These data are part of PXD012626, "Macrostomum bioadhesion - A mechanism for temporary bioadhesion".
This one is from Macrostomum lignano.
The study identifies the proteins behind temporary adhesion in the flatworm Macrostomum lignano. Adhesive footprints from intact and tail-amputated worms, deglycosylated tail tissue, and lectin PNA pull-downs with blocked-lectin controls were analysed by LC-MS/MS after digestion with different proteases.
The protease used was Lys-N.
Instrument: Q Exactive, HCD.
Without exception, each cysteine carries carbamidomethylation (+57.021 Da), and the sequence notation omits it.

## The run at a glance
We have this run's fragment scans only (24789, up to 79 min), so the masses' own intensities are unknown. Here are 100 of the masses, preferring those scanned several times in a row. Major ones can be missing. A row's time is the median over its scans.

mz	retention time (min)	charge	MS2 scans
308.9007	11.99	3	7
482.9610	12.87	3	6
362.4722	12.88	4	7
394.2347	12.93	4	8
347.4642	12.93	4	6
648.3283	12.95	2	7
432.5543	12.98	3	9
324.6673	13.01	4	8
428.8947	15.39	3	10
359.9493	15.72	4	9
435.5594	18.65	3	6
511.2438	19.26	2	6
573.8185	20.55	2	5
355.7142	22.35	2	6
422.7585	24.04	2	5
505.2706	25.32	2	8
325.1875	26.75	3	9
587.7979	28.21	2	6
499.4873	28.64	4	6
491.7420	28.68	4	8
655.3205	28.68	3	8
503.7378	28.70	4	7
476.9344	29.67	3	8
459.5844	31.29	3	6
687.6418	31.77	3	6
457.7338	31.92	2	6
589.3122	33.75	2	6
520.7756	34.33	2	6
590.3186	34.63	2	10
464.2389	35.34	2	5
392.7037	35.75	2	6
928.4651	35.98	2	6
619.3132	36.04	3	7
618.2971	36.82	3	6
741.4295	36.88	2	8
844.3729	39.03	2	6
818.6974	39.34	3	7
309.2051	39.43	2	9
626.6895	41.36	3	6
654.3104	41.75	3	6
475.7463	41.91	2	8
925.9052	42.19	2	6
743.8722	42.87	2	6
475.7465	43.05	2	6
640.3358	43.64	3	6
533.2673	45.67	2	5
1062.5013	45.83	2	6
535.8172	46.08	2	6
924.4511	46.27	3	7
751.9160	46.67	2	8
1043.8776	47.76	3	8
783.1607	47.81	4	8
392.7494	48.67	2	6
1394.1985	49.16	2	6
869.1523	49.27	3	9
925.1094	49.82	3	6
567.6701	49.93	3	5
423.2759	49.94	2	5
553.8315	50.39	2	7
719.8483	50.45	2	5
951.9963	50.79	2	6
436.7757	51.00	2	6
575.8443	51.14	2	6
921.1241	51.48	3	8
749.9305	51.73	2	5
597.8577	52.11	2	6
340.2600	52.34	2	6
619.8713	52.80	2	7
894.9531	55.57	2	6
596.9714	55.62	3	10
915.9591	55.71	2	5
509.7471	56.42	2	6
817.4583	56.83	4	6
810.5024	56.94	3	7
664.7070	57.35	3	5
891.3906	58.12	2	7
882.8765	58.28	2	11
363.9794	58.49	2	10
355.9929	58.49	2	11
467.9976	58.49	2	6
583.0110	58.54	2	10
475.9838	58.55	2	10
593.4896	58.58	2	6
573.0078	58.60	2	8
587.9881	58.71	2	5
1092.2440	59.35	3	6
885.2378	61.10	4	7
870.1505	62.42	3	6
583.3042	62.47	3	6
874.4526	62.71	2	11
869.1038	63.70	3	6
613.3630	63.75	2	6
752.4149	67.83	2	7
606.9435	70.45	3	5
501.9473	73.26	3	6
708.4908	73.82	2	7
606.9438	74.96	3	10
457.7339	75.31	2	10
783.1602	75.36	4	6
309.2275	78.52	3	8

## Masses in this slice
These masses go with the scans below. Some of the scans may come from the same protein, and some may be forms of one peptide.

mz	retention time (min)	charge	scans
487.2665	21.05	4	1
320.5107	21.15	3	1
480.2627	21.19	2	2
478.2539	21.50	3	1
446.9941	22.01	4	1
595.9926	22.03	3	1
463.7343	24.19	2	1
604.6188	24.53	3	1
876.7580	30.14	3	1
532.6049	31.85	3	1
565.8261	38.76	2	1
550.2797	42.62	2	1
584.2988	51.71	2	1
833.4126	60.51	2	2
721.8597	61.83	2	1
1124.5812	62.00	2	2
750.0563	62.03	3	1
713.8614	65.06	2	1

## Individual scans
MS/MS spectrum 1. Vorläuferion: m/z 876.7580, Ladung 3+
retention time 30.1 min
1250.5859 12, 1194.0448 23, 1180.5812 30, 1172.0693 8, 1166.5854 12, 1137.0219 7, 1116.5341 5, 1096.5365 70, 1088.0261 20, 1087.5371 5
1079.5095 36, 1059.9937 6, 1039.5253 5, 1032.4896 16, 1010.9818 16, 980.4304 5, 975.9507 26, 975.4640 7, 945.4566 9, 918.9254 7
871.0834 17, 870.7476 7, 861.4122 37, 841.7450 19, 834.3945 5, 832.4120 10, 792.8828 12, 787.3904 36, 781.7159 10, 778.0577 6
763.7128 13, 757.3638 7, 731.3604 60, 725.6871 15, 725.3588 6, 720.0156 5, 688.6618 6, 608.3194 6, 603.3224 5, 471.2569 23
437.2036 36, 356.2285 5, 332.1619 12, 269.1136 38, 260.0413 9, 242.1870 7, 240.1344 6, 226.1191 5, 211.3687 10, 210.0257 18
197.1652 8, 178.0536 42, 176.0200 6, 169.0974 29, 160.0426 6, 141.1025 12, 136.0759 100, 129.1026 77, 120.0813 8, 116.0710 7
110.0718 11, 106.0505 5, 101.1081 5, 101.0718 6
Proposed sequence: KLNDHAAAIRDCERALQNDPAYS, very high
Protein: ADP-ribosylation factor-like protein 6 (A0A1I8HJM1)
Interpreted peaks:
136.0759: imm(Y)
1096.5365: b19++
269.1136: y2
1079.5095: y19++
437.2036: y4
1180.5812: b21++
169.0974: int. PA
471.2569: b4
1194.0448: y21++
1088.0261: b19-NH3++
871.0834: parent-NH3+++
1010.9818: y18++
141.1025: int. PA-CO
332.1619: int. PAY
1250.5859: y22++
110.0718: imm(H)
1172.0693: b21-NH3++
975.4640: y17++
1137.0219: y20++
870.7476: parent-H2O+++
242.1870: b2
608.3194: b5
101.0718: imm(Q)
603.3224: b11++
356.2285: b3
101.1081: a1
1087.5371: b19-H2O++
106.0505: y1

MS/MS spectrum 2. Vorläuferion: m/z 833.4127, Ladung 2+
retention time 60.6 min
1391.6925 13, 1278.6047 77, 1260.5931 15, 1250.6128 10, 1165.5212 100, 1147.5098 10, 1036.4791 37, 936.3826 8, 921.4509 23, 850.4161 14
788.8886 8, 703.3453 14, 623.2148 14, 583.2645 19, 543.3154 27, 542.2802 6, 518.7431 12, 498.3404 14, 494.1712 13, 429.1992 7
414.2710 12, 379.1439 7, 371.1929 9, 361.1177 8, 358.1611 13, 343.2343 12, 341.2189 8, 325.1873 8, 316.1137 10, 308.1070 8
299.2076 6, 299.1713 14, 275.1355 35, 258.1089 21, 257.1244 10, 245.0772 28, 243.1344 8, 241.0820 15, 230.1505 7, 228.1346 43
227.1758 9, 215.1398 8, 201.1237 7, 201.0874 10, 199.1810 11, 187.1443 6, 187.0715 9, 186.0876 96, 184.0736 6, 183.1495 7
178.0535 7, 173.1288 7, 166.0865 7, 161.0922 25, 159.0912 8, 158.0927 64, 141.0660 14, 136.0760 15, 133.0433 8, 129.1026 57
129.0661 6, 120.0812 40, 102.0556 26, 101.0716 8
Proposed sequence: KTIAECFADELINAA, very high
Protein: Ribosomal_S7 domain-containing protein (A0A1I8GDL2)
Interpreted peaks:
1165.5212: b10
186.0876: int. NA
1278.6047: b11
158.0927: int. NA-CO
228.1346: int. IN
120.0812: imm(F)
1036.4791: b9
275.1355: y3
245.0772: int. DE
543.3154: b5
102.0556: imm(E)
161.0922: y2
921.4509: b8
258.1089: y3-NH3
583.2645: b10++
1260.5931: b11-H2O
703.3453: b6
299.1713: int. INA
850.4161: b7
494.1712: int. CFAD
1391.6925: b12
358.1611: int. DEL
414.2710: b4
518.7431: b9++
343.2343: b3
199.1810: int. LI-CO
1147.5098: b10-H2O
1250.6128: a11
316.1137: int. ADE
201.0874: int. AE
257.1244: y3-H2O
227.1758: int. LI
371.1929: y4-NH3
187.0715: int. AD
215.1398: int. TI
133.0433: imm(C(cam))
361.1177: int. AEC
341.2189: int. LIN
243.1344: int. EL
308.1070: int. CF
788.8886: b14++
230.1505: b2
379.1439: int. CFA
429.1992: int. ADEL
187.1443: int. TI-CO

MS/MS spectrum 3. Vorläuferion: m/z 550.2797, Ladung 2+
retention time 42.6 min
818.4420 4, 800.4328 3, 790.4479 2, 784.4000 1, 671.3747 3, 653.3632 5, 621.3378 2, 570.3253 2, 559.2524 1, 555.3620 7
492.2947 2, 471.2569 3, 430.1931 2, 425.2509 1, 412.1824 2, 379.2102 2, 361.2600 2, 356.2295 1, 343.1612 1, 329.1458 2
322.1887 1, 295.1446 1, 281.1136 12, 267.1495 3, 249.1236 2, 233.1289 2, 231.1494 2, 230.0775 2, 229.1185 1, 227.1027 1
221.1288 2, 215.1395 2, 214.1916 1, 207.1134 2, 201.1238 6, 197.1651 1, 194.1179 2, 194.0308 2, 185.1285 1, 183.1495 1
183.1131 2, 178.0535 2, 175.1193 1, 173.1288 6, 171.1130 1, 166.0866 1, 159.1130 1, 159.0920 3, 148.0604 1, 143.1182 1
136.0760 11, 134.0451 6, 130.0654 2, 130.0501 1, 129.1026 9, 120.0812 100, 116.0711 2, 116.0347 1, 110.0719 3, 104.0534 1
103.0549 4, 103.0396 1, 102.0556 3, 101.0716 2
Proposed sequence: KINDVTFFD picked at isotope +1, very high
Protein: WSC domain-containing protein (A0A1I8FX32)
Interpreted peaks:
120.0812: imm(F)
281.1136: y2
134.0451: y1
201.1238: int. VT
173.1288: int. VT-CO
653.3632: b6-H2O
818.4420: b7
267.1495: int. FF-CO
671.3747: b6
471.2569: b4
800.4328: b7-H2O
221.1288: int. TF-CO
329.1458: int. NDV
790.4479: a7
430.1931: int. NDVT
249.1236: int. TF
570.3253: b5
183.1131: int. VT-H2O
230.0775: int. ND
214.1916: a2
116.0347: y1-H2O
295.1446: int. FF
356.2295: b3
343.1612: int. IND

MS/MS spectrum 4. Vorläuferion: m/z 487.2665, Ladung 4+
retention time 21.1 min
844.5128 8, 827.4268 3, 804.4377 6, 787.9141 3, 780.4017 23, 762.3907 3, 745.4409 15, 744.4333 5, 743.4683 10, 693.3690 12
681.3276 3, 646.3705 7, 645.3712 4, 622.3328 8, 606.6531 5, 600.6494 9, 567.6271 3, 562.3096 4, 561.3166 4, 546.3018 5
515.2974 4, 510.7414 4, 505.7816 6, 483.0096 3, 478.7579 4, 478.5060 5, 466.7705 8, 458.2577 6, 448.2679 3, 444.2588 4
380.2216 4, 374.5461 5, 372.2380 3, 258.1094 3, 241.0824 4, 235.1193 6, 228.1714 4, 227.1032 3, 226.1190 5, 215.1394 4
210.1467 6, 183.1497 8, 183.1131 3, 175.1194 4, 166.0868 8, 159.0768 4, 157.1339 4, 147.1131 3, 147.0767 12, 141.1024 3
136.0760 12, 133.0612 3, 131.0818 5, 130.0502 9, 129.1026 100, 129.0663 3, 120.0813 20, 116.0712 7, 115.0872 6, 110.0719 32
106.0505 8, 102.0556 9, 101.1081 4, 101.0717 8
Proposed sequence: KDKAARYVPHSAGRYQV, very high
Protein: Ribosomal_S7 domain-containing protein (A0A1I8GDL2)
Interpreted peaks:
110.0719: imm(H)
780.4017: y7
136.0760: imm(Y)
693.3690: y6
622.3328: y5
466.7705: b8++
101.0717: imm(Q)
458.2577: b8-NH3++
226.1190: b2-H2O
606.6531: y16+++
101.1081: a1
515.2974: b9++
483.0096: parent-NH3++++
787.9141: y14++
227.1032: b2-NH3
762.3907: y7-H2O

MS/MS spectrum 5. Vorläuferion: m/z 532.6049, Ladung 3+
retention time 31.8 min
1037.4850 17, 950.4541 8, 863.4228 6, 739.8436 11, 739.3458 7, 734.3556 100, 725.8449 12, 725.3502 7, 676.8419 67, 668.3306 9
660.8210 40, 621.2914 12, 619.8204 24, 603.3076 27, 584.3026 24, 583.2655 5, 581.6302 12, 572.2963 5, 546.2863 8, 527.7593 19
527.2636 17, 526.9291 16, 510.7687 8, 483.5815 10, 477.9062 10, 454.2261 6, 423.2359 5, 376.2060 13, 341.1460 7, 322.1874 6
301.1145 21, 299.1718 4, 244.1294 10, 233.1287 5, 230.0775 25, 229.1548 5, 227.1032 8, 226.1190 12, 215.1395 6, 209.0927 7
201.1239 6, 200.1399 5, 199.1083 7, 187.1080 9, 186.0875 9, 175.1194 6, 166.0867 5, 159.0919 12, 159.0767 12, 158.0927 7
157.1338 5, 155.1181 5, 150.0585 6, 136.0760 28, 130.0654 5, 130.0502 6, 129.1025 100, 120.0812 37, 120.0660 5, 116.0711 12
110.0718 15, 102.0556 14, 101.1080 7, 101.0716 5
Proposed sequence: KDNALSSEICRRF, very high
Protein: WSC domain-containing protein (A0A1I8FX32)
Interpreted peaks:
734.3556: y12++
676.8419: y11++
120.0812: imm(F)
230.0775: int. DN
584.3026: y9++
619.8204: y10++
301.1145: int. DNA
527.7593: y8++
527.2636: parent-NH3+++ isotope
1037.4850: y8-NH3
526.9291: parent-NH3+++
102.0556: imm(E)
376.2060: y5++
725.8449: y12-NH3++
621.2914: y4-NH3
226.1190: b2-H2O
244.1294: b2
668.3306: y11-NH3++
186.0875: int. NA
227.1032: b2-NH3
950.4541: y7-NH3
341.1460: b3-NH3
158.0927: int. NA-CO
725.3502: y12-H2O++
101.1080: a1
863.4228: y6-NH3
322.1874: y2
201.1239: int. LS
166.0867: y1
299.1718: int. NAL

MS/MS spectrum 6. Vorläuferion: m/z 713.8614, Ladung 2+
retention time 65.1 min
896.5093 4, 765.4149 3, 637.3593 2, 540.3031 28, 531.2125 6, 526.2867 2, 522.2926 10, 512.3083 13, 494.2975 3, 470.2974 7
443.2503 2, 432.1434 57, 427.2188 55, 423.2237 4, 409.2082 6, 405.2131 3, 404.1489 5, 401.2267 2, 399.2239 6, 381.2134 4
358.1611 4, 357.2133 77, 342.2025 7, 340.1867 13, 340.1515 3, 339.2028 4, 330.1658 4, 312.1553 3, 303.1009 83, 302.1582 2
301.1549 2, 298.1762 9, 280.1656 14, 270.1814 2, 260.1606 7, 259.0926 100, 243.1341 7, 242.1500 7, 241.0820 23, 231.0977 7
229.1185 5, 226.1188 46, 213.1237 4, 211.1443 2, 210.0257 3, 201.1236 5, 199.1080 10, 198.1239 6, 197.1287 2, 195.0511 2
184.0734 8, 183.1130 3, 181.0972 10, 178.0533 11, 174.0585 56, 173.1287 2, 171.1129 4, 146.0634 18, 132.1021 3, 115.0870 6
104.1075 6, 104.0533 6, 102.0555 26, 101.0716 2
Proposed sequence: [Acetyl]-MEEVPTVELPQI, very high
Protein: Ribosomal_S7 domain-containing protein (A0A1I8GDL2)
Interpreted peaks:
259.0926: int. EE
303.1009: b2
357.2133: y3
432.1434: b3
174.0585: b1
427.2188: int. EVPT
226.1188: int. PQ
540.3031: int. PTVEL
102.0555: imm(E)
241.0820: int. EE-H2O
146.0634: a1
280.1656: int. VPT-H2O
340.1867: y3-NH3
181.0972: int. PT-H2O
199.1080: int. PT
298.1762: int. VPT
231.0977: int. EE-CO
243.1341: y2-NH3
470.2974: y4
260.1606: y2
242.1500: y2-H2O
342.2025: int. VEL
531.2125: b4
198.1239: int. PQ-CO
104.0533: imm(M)
201.1236: int. TV
229.1185: int. EV
404.1489: a3
330.1658: int. TVE
358.1611: int. EEV
896.5093: y8
339.2028: y3-H2O
171.1129: int. PT-CO
183.1130: int. TV-H2O
312.1553: int. TVE-H2O
340.1515: int. EEV-H2O
132.1021: y1
637.3593: int. PTVELP
101.0716: imm(Q)
443.2503: int. TVEL
211.1443: int. LP
197.1287: int. VP
173.1287: int. TV-CO

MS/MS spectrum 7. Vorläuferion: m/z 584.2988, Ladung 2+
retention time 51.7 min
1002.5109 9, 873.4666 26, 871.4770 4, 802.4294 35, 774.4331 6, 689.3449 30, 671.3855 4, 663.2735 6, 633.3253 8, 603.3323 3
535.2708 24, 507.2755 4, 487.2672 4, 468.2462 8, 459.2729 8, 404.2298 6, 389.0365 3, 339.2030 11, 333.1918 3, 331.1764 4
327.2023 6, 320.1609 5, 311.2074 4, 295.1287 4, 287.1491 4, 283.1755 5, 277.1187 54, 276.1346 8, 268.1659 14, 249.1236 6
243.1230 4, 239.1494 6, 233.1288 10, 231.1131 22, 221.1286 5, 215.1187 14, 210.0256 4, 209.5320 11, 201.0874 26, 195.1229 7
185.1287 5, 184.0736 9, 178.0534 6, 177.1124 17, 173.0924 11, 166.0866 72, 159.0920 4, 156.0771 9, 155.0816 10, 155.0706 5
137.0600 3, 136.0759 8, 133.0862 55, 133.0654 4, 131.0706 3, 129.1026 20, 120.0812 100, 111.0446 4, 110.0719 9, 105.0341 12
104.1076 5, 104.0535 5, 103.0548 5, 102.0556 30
Proposed sequence: KGFAMPGLAEF, very high
Protein: Serine hydroxymethyltransferase (BOX15_Mlig000733g5, A0A267DRP5)
Interpreted peaks:
120.0812: imm(F)
166.0866: y1
277.1187: y2-H2O
802.4294: b8
689.3449: b7
102.0556: imm(E)
201.0874: int. AE
873.4666: b9
535.2708: b5
268.1659: int. PGL
173.0924: int. AE-CO
339.2030: int. PGLA
155.0816: int. PG
1002.5109: b10
276.1346: int. GFA
468.2462: int. PGLAE
633.3253: y6
404.2298: b4
774.4331: a8
104.0535: imm(M)
185.1287: int. LA
507.2755: a5
295.1287: y2
333.1918: b3

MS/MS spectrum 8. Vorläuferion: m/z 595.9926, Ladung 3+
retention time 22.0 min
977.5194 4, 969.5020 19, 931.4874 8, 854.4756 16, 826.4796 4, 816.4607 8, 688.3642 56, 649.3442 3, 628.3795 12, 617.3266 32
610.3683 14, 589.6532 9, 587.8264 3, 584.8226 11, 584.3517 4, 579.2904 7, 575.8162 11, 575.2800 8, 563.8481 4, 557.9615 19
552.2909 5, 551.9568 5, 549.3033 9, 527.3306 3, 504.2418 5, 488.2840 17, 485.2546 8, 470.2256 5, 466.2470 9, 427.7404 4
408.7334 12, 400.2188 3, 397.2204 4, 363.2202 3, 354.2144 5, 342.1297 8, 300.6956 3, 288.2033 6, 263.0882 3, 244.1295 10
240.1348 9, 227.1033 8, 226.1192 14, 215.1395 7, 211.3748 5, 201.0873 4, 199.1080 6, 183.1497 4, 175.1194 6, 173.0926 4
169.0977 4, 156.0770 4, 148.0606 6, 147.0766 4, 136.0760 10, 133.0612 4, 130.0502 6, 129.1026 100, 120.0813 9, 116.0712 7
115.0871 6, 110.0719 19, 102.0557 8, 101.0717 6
Proposed sequence: KREITPEDKAEAERL picked at isotope +1, very high
Protein: ADP-ribosylation factor-like protein 6 (A0A1I8HJM1)
Interpreted peaks:
688.3642: y6
617.3266: y5
969.5020: b8
488.2840: y4
854.4756: b7
610.3683: b5-H2O
408.7334: y7++
628.3795: b5
575.8162: b10-H2O++
584.8226: b10++
244.1295: int. DK
466.2470: y8++
589.6532: parent-H2O+++
549.3033: b9++
485.2546: b8++
102.0557: imm(E)
931.4874: y8
342.1297: int. PED
227.1033: int. PE
816.4607: y7
215.1395: int. IT
579.2904: y10++
199.1080: int. TP
288.2033: y2
354.2144: b6-H2O++
470.2256: int. PEDK
397.2204: b3-NH3
427.7404: b7++
826.4796: a7
173.0926: int. AE-CO
201.0873: int. AE
649.3442: b11++
527.3306: b4
363.2202: b6++
400.2188: y3-NH3

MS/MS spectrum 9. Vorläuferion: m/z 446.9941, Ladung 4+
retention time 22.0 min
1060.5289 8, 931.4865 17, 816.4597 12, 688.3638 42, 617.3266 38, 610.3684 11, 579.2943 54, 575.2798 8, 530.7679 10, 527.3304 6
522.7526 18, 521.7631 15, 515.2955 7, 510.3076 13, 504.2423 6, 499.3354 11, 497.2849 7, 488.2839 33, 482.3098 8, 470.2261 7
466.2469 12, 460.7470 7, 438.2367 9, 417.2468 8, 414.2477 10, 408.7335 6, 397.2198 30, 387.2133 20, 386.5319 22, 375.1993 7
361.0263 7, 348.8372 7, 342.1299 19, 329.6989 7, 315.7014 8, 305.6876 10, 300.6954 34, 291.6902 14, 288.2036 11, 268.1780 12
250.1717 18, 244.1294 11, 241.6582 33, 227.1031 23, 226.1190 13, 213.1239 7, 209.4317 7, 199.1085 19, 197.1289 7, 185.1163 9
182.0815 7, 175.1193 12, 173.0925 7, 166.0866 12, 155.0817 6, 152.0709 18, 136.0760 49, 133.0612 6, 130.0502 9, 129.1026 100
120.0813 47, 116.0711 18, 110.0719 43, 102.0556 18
Proposed sequence: KREITPEDKAEAERL, very high
Protein: ADP-ribosylation factor-like protein 6 (A0A1I8HJM1)
Interpreted peaks:
579.2943: y10++
688.3638: y6
617.3266: y5
488.2839: y4
397.2198: b3-NH3
386.5319: y10+++
342.1299: int. PED
102.0556: imm(E)
931.4865: y8
521.7631: y9-H2O++
510.3076: b4-NH3
268.1780: b2-NH3
466.2469: y8++
816.4597: y7
499.3354: a4
288.2036: y2
610.3684: b5-H2O
530.7679: y9++
414.2477: b3
305.6876: b5-H2O++
417.2468: y3
1060.5289: y9
470.2261: int. PEDK
527.3304: b4
408.7335: y7++

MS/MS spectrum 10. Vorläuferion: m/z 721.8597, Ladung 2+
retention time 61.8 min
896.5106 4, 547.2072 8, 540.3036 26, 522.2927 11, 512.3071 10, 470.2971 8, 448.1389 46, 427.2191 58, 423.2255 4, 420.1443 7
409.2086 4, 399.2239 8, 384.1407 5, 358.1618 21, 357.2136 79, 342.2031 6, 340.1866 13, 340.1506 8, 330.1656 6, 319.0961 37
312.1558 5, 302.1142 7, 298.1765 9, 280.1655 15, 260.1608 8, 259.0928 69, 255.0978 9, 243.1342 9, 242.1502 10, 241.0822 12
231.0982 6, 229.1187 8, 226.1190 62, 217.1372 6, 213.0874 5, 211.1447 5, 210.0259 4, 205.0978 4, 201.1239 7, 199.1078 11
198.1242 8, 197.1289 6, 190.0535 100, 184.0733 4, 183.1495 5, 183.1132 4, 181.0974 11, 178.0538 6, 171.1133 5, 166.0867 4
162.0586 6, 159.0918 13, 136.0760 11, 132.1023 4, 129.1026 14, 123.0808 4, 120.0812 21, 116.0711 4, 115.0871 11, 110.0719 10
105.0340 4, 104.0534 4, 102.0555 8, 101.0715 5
Relative to scan 6, the neutral mass is about 16.00 Da heavier. The peaks in common include scan 6's y1, y2, y3, y4 and y8. Shifted by that mass: scan 6's b1 to 190.0535, b2 to 319.0961, b3 to 448.1389, b4 to 547.2072.
Proposed sequence: [Acetyl]-M[Oxidation]EEVPTVELPQI, very high
Protein: Ribosomal_S7 domain-containing protein (A0A1I8GDL2)
Interpreted peaks:
190.0535: b1
357.2136: y3
427.2191: int. EVPT
448.1389: b3
319.0961: b2
540.3036: int. PTVEL
358.1618: int. EEV
280.1655: int. VPT-H2O
340.1866: y3-NH3
242.1502: y2-H2O
243.1342: y2-NH3
298.1765: int. VPT
255.0978: b2-CH4SO
260.1608: y2
340.1506: int. EEV-H2O
547.2072: b4
470.2971: y4
102.0555: imm(E)
420.1443: a3
342.2031: int. VEL
162.0586: a1
330.1656: int. TVE
312.1558: int. TVE-H2O
384.1407: b3-CH4SO
101.0715: imm(Q)
132.1023: y1
896.5106: y8
104.0534: imm(M)

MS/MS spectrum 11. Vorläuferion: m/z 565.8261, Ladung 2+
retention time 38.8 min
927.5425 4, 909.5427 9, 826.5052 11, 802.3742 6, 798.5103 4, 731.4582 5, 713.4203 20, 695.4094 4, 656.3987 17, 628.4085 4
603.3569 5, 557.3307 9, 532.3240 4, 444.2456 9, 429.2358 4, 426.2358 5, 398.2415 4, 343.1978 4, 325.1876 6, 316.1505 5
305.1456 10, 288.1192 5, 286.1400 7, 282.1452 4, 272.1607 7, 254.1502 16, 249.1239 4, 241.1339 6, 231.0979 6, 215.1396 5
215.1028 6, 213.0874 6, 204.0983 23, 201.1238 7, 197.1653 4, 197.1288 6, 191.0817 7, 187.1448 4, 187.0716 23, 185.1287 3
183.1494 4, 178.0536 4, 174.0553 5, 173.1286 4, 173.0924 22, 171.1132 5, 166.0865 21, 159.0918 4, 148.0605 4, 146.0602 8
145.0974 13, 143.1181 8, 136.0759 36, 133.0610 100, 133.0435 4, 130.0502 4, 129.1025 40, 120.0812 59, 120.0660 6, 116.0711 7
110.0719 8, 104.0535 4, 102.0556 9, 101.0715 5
Proposed sequence: KSLDLVGITAN, very high
Protein: Serine hydroxymethyltransferase (BOX15_Mlig000733g5, A0A267DRP5)
Interpreted peaks:
133.0610: y1
204.0983: y2
187.0716: y2-NH3
713.4203: b7
656.3987: b6
254.1502: int. GIT-H2O
826.5052: b8
305.1456: y3
557.3307: b5
909.5427: b9-H2O
444.2456: b4
272.1607: int. GIT
316.1505: int. SLD
426.2358: b4-H2O
288.1192: y3-NH3
695.4094: b7-H2O
429.2358: int. SLDL
343.1978: int. GITA
628.4085: a6
798.5103: a8

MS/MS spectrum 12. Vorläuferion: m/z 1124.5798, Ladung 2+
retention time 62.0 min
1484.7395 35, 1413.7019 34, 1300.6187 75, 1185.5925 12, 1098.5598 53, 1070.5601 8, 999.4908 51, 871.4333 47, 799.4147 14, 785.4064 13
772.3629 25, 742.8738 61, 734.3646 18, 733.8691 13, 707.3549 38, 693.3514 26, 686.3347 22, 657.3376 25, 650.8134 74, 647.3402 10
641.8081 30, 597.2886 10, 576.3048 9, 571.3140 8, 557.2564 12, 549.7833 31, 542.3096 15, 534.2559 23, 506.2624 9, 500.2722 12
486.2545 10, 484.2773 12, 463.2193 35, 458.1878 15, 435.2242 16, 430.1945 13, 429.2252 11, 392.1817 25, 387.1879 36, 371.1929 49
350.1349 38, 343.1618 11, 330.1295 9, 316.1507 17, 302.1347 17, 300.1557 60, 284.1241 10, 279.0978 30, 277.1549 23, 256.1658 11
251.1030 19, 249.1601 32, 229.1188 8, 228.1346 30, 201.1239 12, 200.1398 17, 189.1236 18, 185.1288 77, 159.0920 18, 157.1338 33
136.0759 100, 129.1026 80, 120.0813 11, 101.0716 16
Proposed sequence: KWNLDDVQVSDIALADYIAV, very high
Protein: Ribosomal_S7 domain-containing protein (A0A1I8GDL2)
Interpreted peaks:
136.0759: imm(Y)
185.1288: int. IA
1300.6187: b11
650.8134: b11++
742.8738: b13++
300.1557: int. DIA
1098.5598: b9
999.4908: b8
371.1929: int. ALAD
871.4333: b7
350.1349: int. ADY
707.3549: b12++
387.1879: int. SDIA
463.2193: int. LADY
1484.7395: b13
1413.7019: b12
157.1338: int. IA-CO
249.1601: int. YI-CO
228.1346: int. NL
279.0978: int. DY
641.8081: b11-H2O++
772.3629: b6
392.1817: int. DYI
657.3376: b5
277.1549: int. YI
251.1030: int. DY-CO
734.3646: b13-NH3++
159.0920: imm(W)
189.1236: y2
200.1398: int. NL-CO
302.1347: int. VSD
316.1507: int. SDI
101.0716: imm(Q)
542.3096: b4
458.1878: int. NLDD
799.4147: b14++
733.8691: b13-H2O++
430.1945: int. QVSD
1185.5925: b10
201.1239: int. LD-CO
343.1618: int. NLD
256.1658: int. ALA
429.2252: b3
284.1241: int. VSD-H2O
330.1295: int. DDV
1070.5601: a9
229.1188: int. LD

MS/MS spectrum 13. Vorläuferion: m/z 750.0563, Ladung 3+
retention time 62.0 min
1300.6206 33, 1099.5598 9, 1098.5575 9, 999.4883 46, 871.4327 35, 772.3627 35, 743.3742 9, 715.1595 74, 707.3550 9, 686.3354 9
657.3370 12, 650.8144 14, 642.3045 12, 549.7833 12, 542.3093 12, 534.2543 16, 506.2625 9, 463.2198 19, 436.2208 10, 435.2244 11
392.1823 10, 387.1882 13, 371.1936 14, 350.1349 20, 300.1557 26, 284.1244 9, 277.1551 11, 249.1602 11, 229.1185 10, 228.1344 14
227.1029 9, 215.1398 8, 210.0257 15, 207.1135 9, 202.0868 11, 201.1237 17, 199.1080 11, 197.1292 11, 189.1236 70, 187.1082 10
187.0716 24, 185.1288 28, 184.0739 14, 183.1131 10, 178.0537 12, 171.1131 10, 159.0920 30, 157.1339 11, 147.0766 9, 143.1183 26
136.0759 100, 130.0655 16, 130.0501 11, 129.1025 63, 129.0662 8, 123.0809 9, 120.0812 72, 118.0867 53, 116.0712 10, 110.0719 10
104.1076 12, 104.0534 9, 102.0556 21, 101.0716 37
The same neutral mass as scan 12, in a different charge state and at about the same time. The peaks in common include that scan's b6, b7, b8, b9, b11, b11++, b12++ and y2.
Proposed sequence: KWNLDDVQVSDIALADYIAV, very high
Protein: Ribosomal_S7 domain-containing protein (A0A1I8GDL2)
Interpreted peaks:
136.0759: imm(Y)
189.1236: y2
118.0867: y1
999.4883: b8
101.0716: imm(Q)
772.3627: b6
871.4327: b7
1300.6206: b11
159.0920: imm(W)
300.1557: int. DIA
350.1349: int. ADY
463.2198: int. LADY
650.8144: b11++
371.1936: int. ALAD
387.1882: int. SDIA
549.7833: b9++
657.3370: b5
542.3093: b4
642.3045: b11-NH3++
436.2208: b7++
392.1823: int. DYI
171.1131: y2-H2O
1099.5598: b9 isotope
707.3550: b12++
1098.5575: b9

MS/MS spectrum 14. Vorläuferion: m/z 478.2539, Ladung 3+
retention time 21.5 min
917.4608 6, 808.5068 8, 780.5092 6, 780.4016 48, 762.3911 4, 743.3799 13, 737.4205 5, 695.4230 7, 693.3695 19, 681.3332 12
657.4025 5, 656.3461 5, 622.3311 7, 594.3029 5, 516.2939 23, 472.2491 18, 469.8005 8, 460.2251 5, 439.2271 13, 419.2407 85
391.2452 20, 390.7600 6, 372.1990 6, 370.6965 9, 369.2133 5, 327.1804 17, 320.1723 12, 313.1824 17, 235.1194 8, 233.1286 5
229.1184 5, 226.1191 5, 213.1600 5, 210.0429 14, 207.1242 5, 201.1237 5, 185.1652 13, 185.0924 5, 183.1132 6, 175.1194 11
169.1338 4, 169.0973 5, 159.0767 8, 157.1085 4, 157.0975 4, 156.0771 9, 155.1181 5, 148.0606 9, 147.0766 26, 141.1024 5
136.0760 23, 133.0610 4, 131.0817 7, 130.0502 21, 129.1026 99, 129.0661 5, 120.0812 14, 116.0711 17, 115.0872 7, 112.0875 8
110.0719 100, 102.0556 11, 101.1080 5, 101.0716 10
Compared with scan 4, the neutral mass is about 513.30 Da lighter. Recurring here: scan 4's y5, y6 and y7.
Proposed sequence: RYVPHSAGRYQV, very high
Protein: Ribosomal_S7 domain-containing protein (A0A1I8GDL2)
Interpreted peaks:
110.0719: imm(H)
419.2407: b3
780.4016: y7
136.0760: imm(Y)
516.2939: b4
391.2452: a3
693.3695: y6
472.2491: parent-H2O+++
327.1804: b5++
320.1723: b2
101.0716: imm(Q)
370.6965: b6++
235.1194: int. PH
112.0875: imm(R-NH3)
159.0767: int. SA
622.3311: y5
131.0817: int. SA-CO
917.4608: y8
372.1990: int. SAGR
594.3029: b10++
207.1242: int. PH-CO
129.0661: int. AG
229.1184: y2-NH3
762.3911: y7-H2O

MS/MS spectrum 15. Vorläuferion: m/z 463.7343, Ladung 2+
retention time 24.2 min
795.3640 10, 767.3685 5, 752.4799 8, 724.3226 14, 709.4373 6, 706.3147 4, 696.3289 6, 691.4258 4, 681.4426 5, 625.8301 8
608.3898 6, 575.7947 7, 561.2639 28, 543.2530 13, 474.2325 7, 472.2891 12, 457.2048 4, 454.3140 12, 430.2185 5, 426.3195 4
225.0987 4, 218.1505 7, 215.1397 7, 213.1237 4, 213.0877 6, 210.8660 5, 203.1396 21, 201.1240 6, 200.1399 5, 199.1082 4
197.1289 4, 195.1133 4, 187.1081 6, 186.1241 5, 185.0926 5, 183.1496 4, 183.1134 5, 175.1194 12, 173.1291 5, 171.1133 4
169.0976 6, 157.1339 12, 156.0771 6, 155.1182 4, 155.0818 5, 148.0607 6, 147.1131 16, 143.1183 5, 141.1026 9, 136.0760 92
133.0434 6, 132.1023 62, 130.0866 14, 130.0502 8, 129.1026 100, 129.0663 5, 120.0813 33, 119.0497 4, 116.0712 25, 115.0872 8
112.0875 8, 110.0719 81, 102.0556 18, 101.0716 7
Proposed sequence: KGSSNSYAI, very high
Protein: Ribosomal_S7 domain-containing protein (A0A1I8GDL2)
Interpreted peaks:
136.0760: imm(Y)
132.1023: y1
561.2639: b6
203.1396: y2
724.3226: b7
543.2530: b6-H2O
795.3640: b8
474.2325: b5
169.0976: b2-NH3
696.3289: a7
767.3685: a8
186.1241: b2
706.3147: b7-H2O
457.2048: b5-NH3

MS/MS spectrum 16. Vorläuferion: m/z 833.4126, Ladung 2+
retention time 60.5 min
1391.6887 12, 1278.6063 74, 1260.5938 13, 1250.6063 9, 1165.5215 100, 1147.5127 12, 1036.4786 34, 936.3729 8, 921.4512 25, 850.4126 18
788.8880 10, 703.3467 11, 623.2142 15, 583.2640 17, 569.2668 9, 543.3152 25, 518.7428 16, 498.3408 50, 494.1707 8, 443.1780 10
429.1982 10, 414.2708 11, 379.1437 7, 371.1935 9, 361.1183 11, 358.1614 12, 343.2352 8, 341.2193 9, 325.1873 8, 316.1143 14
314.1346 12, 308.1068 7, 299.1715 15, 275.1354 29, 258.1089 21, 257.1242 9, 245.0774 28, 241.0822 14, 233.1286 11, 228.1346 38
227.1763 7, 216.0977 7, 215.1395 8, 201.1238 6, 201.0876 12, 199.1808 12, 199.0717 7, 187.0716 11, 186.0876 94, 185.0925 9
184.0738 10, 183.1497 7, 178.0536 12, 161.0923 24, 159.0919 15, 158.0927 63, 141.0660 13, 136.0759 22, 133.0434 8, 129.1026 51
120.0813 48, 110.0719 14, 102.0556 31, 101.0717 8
Same precursor as scan 2 and at about the same time. Recurring here: scan 2's b9++, b10, b10++, b11, b12, b14++, y2 and y3.
Proposed sequence: KTIAECFADELINAA, very high
Protein: Ribosomal_S7 domain-containing protein (A0A1I8GDL2)
Interpreted peaks:
1165.5215: b10
186.0876: int. NA
1278.6063: b11
158.0927: int. NA-CO
120.0813: imm(F)
228.1346: int. IN
1036.4786: b9
102.0556: imm(E)
275.1354: y3
245.0774: int. DE
921.4512: b8
543.3152: b5
161.0923: y2
258.1089: y3-NH3
850.4126: b7
583.2640: b10++
518.7428: b9++
299.1715: int. INA
316.1143: int. ADE
1260.5938: b11-H2O
358.1614: int. DEL
1147.5127: b10-H2O
1391.6887: b12
199.1808: int. LI-CO
201.0876: int. AE
703.3467: b6
187.0716: int. AD
414.2708: b4
361.1183: int. AEC
429.1982: int. ADEL
788.8880: b14++
371.1935: y4-NH3
1250.6063: a11
257.1242: y3-H2O
341.2193: int. LIN
133.0434: imm(C(cam))
343.2352: b3
494.1707: int. CFAD
215.1395: int. TI
227.1763: int. LI
379.1437: int. CFA
308.1068: int. CF

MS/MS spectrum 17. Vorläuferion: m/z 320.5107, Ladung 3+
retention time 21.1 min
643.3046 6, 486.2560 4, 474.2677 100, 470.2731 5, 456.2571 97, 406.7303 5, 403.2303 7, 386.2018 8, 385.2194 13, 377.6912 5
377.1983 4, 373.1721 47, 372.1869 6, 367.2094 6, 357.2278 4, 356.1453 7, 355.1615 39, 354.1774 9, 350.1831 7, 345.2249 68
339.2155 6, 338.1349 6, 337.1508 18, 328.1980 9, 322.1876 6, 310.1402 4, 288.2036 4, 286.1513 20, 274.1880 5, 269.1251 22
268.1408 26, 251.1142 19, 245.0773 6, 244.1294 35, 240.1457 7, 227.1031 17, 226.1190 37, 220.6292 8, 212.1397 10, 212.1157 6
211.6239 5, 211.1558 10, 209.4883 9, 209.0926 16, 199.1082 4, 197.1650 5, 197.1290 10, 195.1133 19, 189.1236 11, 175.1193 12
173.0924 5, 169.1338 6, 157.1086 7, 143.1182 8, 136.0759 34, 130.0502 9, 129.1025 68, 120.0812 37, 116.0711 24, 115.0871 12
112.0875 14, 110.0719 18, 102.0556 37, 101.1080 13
Proposed sequence: KDELERVA, very high
Protein: Ribosomal_S7 domain-containing protein (A0A1I8GDL2)
Interpreted peaks:
474.2677: y4
456.2571: y4-H2O
345.2249: y3
373.1721: b3
355.1615: b3-H2O
226.1190: b2-H2O
102.0556: imm(E)
244.1294: b2
268.1408: int. ER-H2O
286.1513: int. ER
227.1031: b2-NH3
112.0875: imm(R-NH3)
101.1080: a1
385.2194: int. ERV
189.1236: y2
328.1980: y3-NH3
386.2018: b6++
356.1453: b3-NH3
367.2094: int. ERV-H2O
245.0773: int. DE
377.6912: b6-NH3++
486.2560: b4
377.1983: b6-H2O++

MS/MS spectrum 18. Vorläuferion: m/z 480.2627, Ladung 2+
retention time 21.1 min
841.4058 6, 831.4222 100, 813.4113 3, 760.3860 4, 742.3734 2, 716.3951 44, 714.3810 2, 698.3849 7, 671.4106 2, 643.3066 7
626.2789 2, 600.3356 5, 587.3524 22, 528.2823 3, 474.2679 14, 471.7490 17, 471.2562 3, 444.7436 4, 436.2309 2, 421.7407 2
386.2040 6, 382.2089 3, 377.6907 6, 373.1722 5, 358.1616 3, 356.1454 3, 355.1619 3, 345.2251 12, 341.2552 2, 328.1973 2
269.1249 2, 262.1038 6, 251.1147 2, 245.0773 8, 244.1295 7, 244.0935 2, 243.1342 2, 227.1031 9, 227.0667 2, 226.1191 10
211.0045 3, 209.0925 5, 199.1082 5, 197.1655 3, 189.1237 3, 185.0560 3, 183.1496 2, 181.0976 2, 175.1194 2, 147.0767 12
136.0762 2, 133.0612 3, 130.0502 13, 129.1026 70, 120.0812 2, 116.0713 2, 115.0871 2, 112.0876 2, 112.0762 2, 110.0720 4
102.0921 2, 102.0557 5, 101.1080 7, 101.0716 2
Same neutral mass as scan 17, at another charge and at about the same time. The peaks in common include that scan's b2, b3, b6++, y2, y3 and y4.
Proposed sequence: KDELERVA, very high
Protein: Ribosomal_S7 domain-containing protein (A0A1I8GDL2)
Interpreted peaks:
831.4222: y7
716.3951: y6
587.3524: y5
471.7490: parent-NH3++
474.2679: y4
345.2251: y3
226.1191: b2-H2O
227.1031: b2-NH3
245.0773: int. DE
101.1080: a1
244.1295: b2
698.3849: y6-H2O
386.2040: b6++
377.6907: b6-NH3++
102.0557: imm(E)
373.1722: b3
355.1619: b3-H2O
471.2562: parent-H2O++
813.4113: y7-H2O
528.2823: int. ELER
356.1454: b3-NH3
358.1616: int. DEL
189.1237: y2
112.0876: imm(R-NH3)
227.0667: int. DE-H2O
243.1342: int. EL
328.1973: y3-NH3

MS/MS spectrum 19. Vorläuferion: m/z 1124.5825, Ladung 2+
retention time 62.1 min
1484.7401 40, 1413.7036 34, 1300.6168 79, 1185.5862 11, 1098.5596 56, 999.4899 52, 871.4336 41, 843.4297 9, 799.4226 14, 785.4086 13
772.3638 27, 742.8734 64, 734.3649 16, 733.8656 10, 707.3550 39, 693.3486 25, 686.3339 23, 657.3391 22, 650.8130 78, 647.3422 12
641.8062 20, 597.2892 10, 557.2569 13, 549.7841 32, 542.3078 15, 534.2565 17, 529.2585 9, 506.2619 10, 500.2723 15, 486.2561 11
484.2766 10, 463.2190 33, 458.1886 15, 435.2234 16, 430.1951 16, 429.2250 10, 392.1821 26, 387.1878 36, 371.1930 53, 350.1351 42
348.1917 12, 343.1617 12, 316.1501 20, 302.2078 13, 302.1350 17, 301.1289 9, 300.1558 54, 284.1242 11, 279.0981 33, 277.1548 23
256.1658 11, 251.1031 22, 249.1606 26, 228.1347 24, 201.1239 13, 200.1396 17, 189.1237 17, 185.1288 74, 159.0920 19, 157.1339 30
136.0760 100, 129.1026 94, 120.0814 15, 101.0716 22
Same neutral mass as scan 13, at another charge and at about the same time. Shared peaks include scan 13's b6, b7, b8, b9, b11, b11++, b12++ and y2.
Proposed sequence: KWNLDDVQVSDIALADYIAV, very high
Protein: Ribosomal_S7 domain-containing protein (A0A1I8GDL2)
Interpreted peaks:
136.0760: imm(Y)
1300.6168: b11
650.8130: b11++
185.1288: int. IA
742.8734: b13++
1098.5596: b9
300.1558: int. DIA
371.1930: int. ALAD
999.4899: b8
350.1351: int. ADY
871.4336: b7
1484.7401: b13
707.3550: b12++
387.1878: int. SDIA
1413.7036: b12
463.2190: int. LADY
279.0981: int. DY
157.1339: int. IA-CO
772.3638: b6
392.1821: int. DYI
249.1606: int. YI-CO
228.1347: int. NL
277.1548: int. YI
251.1031: int. DY-CO
101.0716: imm(Q)
657.3391: b5
641.8062: b11-H2O++
316.1501: int. SDI
159.0920: imm(W)
189.1237: y2
302.1350: int. VSD
200.1396: int. NL-CO
734.3649: b13-NH3++
430.1951: int. QVSD
542.3078: b4
458.1886: int. NLDD
799.4226: b14++
302.2078: y3
348.1917: int. YIA
343.1617: int. NLD
256.1658: int. ALA
1185.5862: b10
284.1242: int. VSD-H2O
429.2250: b3
733.8656: b13-H2O++
301.1289: int. WN

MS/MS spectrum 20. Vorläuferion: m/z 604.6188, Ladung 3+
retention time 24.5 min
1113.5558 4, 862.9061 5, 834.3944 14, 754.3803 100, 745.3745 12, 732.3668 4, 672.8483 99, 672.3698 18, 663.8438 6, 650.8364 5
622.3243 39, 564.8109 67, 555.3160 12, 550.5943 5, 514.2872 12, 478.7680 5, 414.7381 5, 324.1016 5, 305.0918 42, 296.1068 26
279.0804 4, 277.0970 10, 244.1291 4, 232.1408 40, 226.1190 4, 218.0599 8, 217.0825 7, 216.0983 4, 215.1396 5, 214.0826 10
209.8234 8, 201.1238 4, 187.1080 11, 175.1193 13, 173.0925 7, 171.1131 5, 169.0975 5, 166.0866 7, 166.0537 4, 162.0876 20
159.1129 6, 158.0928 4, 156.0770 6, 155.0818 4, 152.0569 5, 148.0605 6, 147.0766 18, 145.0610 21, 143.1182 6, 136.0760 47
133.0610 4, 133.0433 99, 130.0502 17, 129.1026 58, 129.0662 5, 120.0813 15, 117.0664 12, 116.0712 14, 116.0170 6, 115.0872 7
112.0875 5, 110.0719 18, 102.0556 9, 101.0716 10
Proposed sequence: SGCYTDTAQRPTIEGR, very high
Protein: WSC domain-containing protein (A0A1I8FX32)
Interpreted peaks:
754.3803: y13++
133.0433: imm(C(cam))
672.8483: y12++
564.8109: y10++
136.0760: imm(Y)
305.0918: b3
232.1408: y2
622.3243: y11++
296.1068: int. CY-CO
145.0610: b2
672.3698: y6
834.3944: y14++
175.1193: y1
514.2872: y9++
117.0664: a2
745.3745: y13-H2O++
277.0970: a3
101.0716: imm(Q)
102.0556: imm(E)
218.0599: int. GC
173.0925: int. TA
217.0825: int. TD
663.8438: y12-H2O++
478.7680: y8++
112.0875: imm(R-NH3)
324.1016: int. CY
862.9061: y15++
414.7381: y7++
215.1396: int. TI
155.0818: int. TA-H2O
158.0928: y1-NH3

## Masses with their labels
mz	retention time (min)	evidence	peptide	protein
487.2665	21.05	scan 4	KDKAARYVPHSAGRYQV	Ribosomal_S7 domain-containing protein (A0A1I8GDL2)
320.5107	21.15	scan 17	KDELERVA	Ribosomal_S7 domain-containing protein (A0A1I8GDL2)
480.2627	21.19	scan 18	KDELERVA	Ribosomal_S7 domain-containing protein (A0A1I8GDL2)
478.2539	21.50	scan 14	RYVPHSAGRYQV	Ribosomal_S7 domain-containing protein (A0A1I8GDL2)
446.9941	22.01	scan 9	KREITPEDKAEAERL	ADP-ribosylation factor-like protein 6 (A0A1I8HJM1)
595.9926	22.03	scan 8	KREITPEDKAEAERL picked at isotope +1	ADP-ribosylation factor-like protein 6 (A0A1I8HJM1)
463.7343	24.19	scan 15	KGSSNSYAI	Ribosomal_S7 domain-containing protein (A0A1I8GDL2)
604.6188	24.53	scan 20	SGCYTDTAQRPTIEGR	WSC domain-containing protein (A0A1I8FX32)
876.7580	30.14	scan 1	KLNDHAAAIRDCERALQNDPAYS	ADP-ribosylation factor-like protein 6 (A0A1I8HJM1)
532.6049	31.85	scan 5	KDNALSSEICRRF	WSC domain-containing protein (A0A1I8FX32)
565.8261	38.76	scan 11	KSLDLVGITAN	Serine hydroxymethyltransferase (A0A267DRP5)
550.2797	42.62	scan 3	KINDVTFFD picked at isotope +1	WSC domain-containing protein (A0A1I8FX32)
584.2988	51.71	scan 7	KGFAMPGLAEF	Serine hydroxymethyltransferase (A0A267DRP5)
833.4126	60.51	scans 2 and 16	KTIAECFADELINAA	Ribosomal_S7 domain-containing protein (A0A1I8GDL2)
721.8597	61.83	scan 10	[Acetyl]-M[Oxidation]EEVPTVELPQI	Ribosomal_S7 domain-containing protein (A0A1I8GDL2)
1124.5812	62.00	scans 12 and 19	KWNLDDVQVSDIALADYIAV	Ribosomal_S7 domain-containing protein (A0A1I8GDL2)
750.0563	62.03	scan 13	KWNLDDVQVSDIALADYIAV	Ribosomal_S7 domain-containing protein (A0A1I8GDL2)
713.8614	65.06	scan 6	[Acetyl]-MEEVPTVELPQI	Ribosomal_S7 domain-containing protein (A0A1I8GDL2)

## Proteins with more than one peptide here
- Scans 1, 8 and 9: 2 peptides of ADP-ribosylation factor-like protein 6 (A0A1I8HJM1). These scans cover residues 80-94 and 137-159 of its 955 residues.
- Scans 2, 4, 6, 10, 12, 13, 14, 15, 16, 17, 18 and 19: 7 peptides of Ribosomal_S7 domain-containing protein (A0A1I8GDL2). These scans cover residues 1-12, 17-53, 162-185 and 188-195 of its 395 residues.
- Scans 3, 5 and 20: 3 peptides of WSC domain-containing protein (A0A1I8FX32). These scans cover residues 43-58, 130-138 and 170-182 of its 257 residues.
- Scans 7 and 11: 2 peptides of Serine hydroxymethyltransferase (BOX15_Mlig000733g5, A0A267DRP5). These scans cover residues 374-384 and 473-483 of its 483 residues.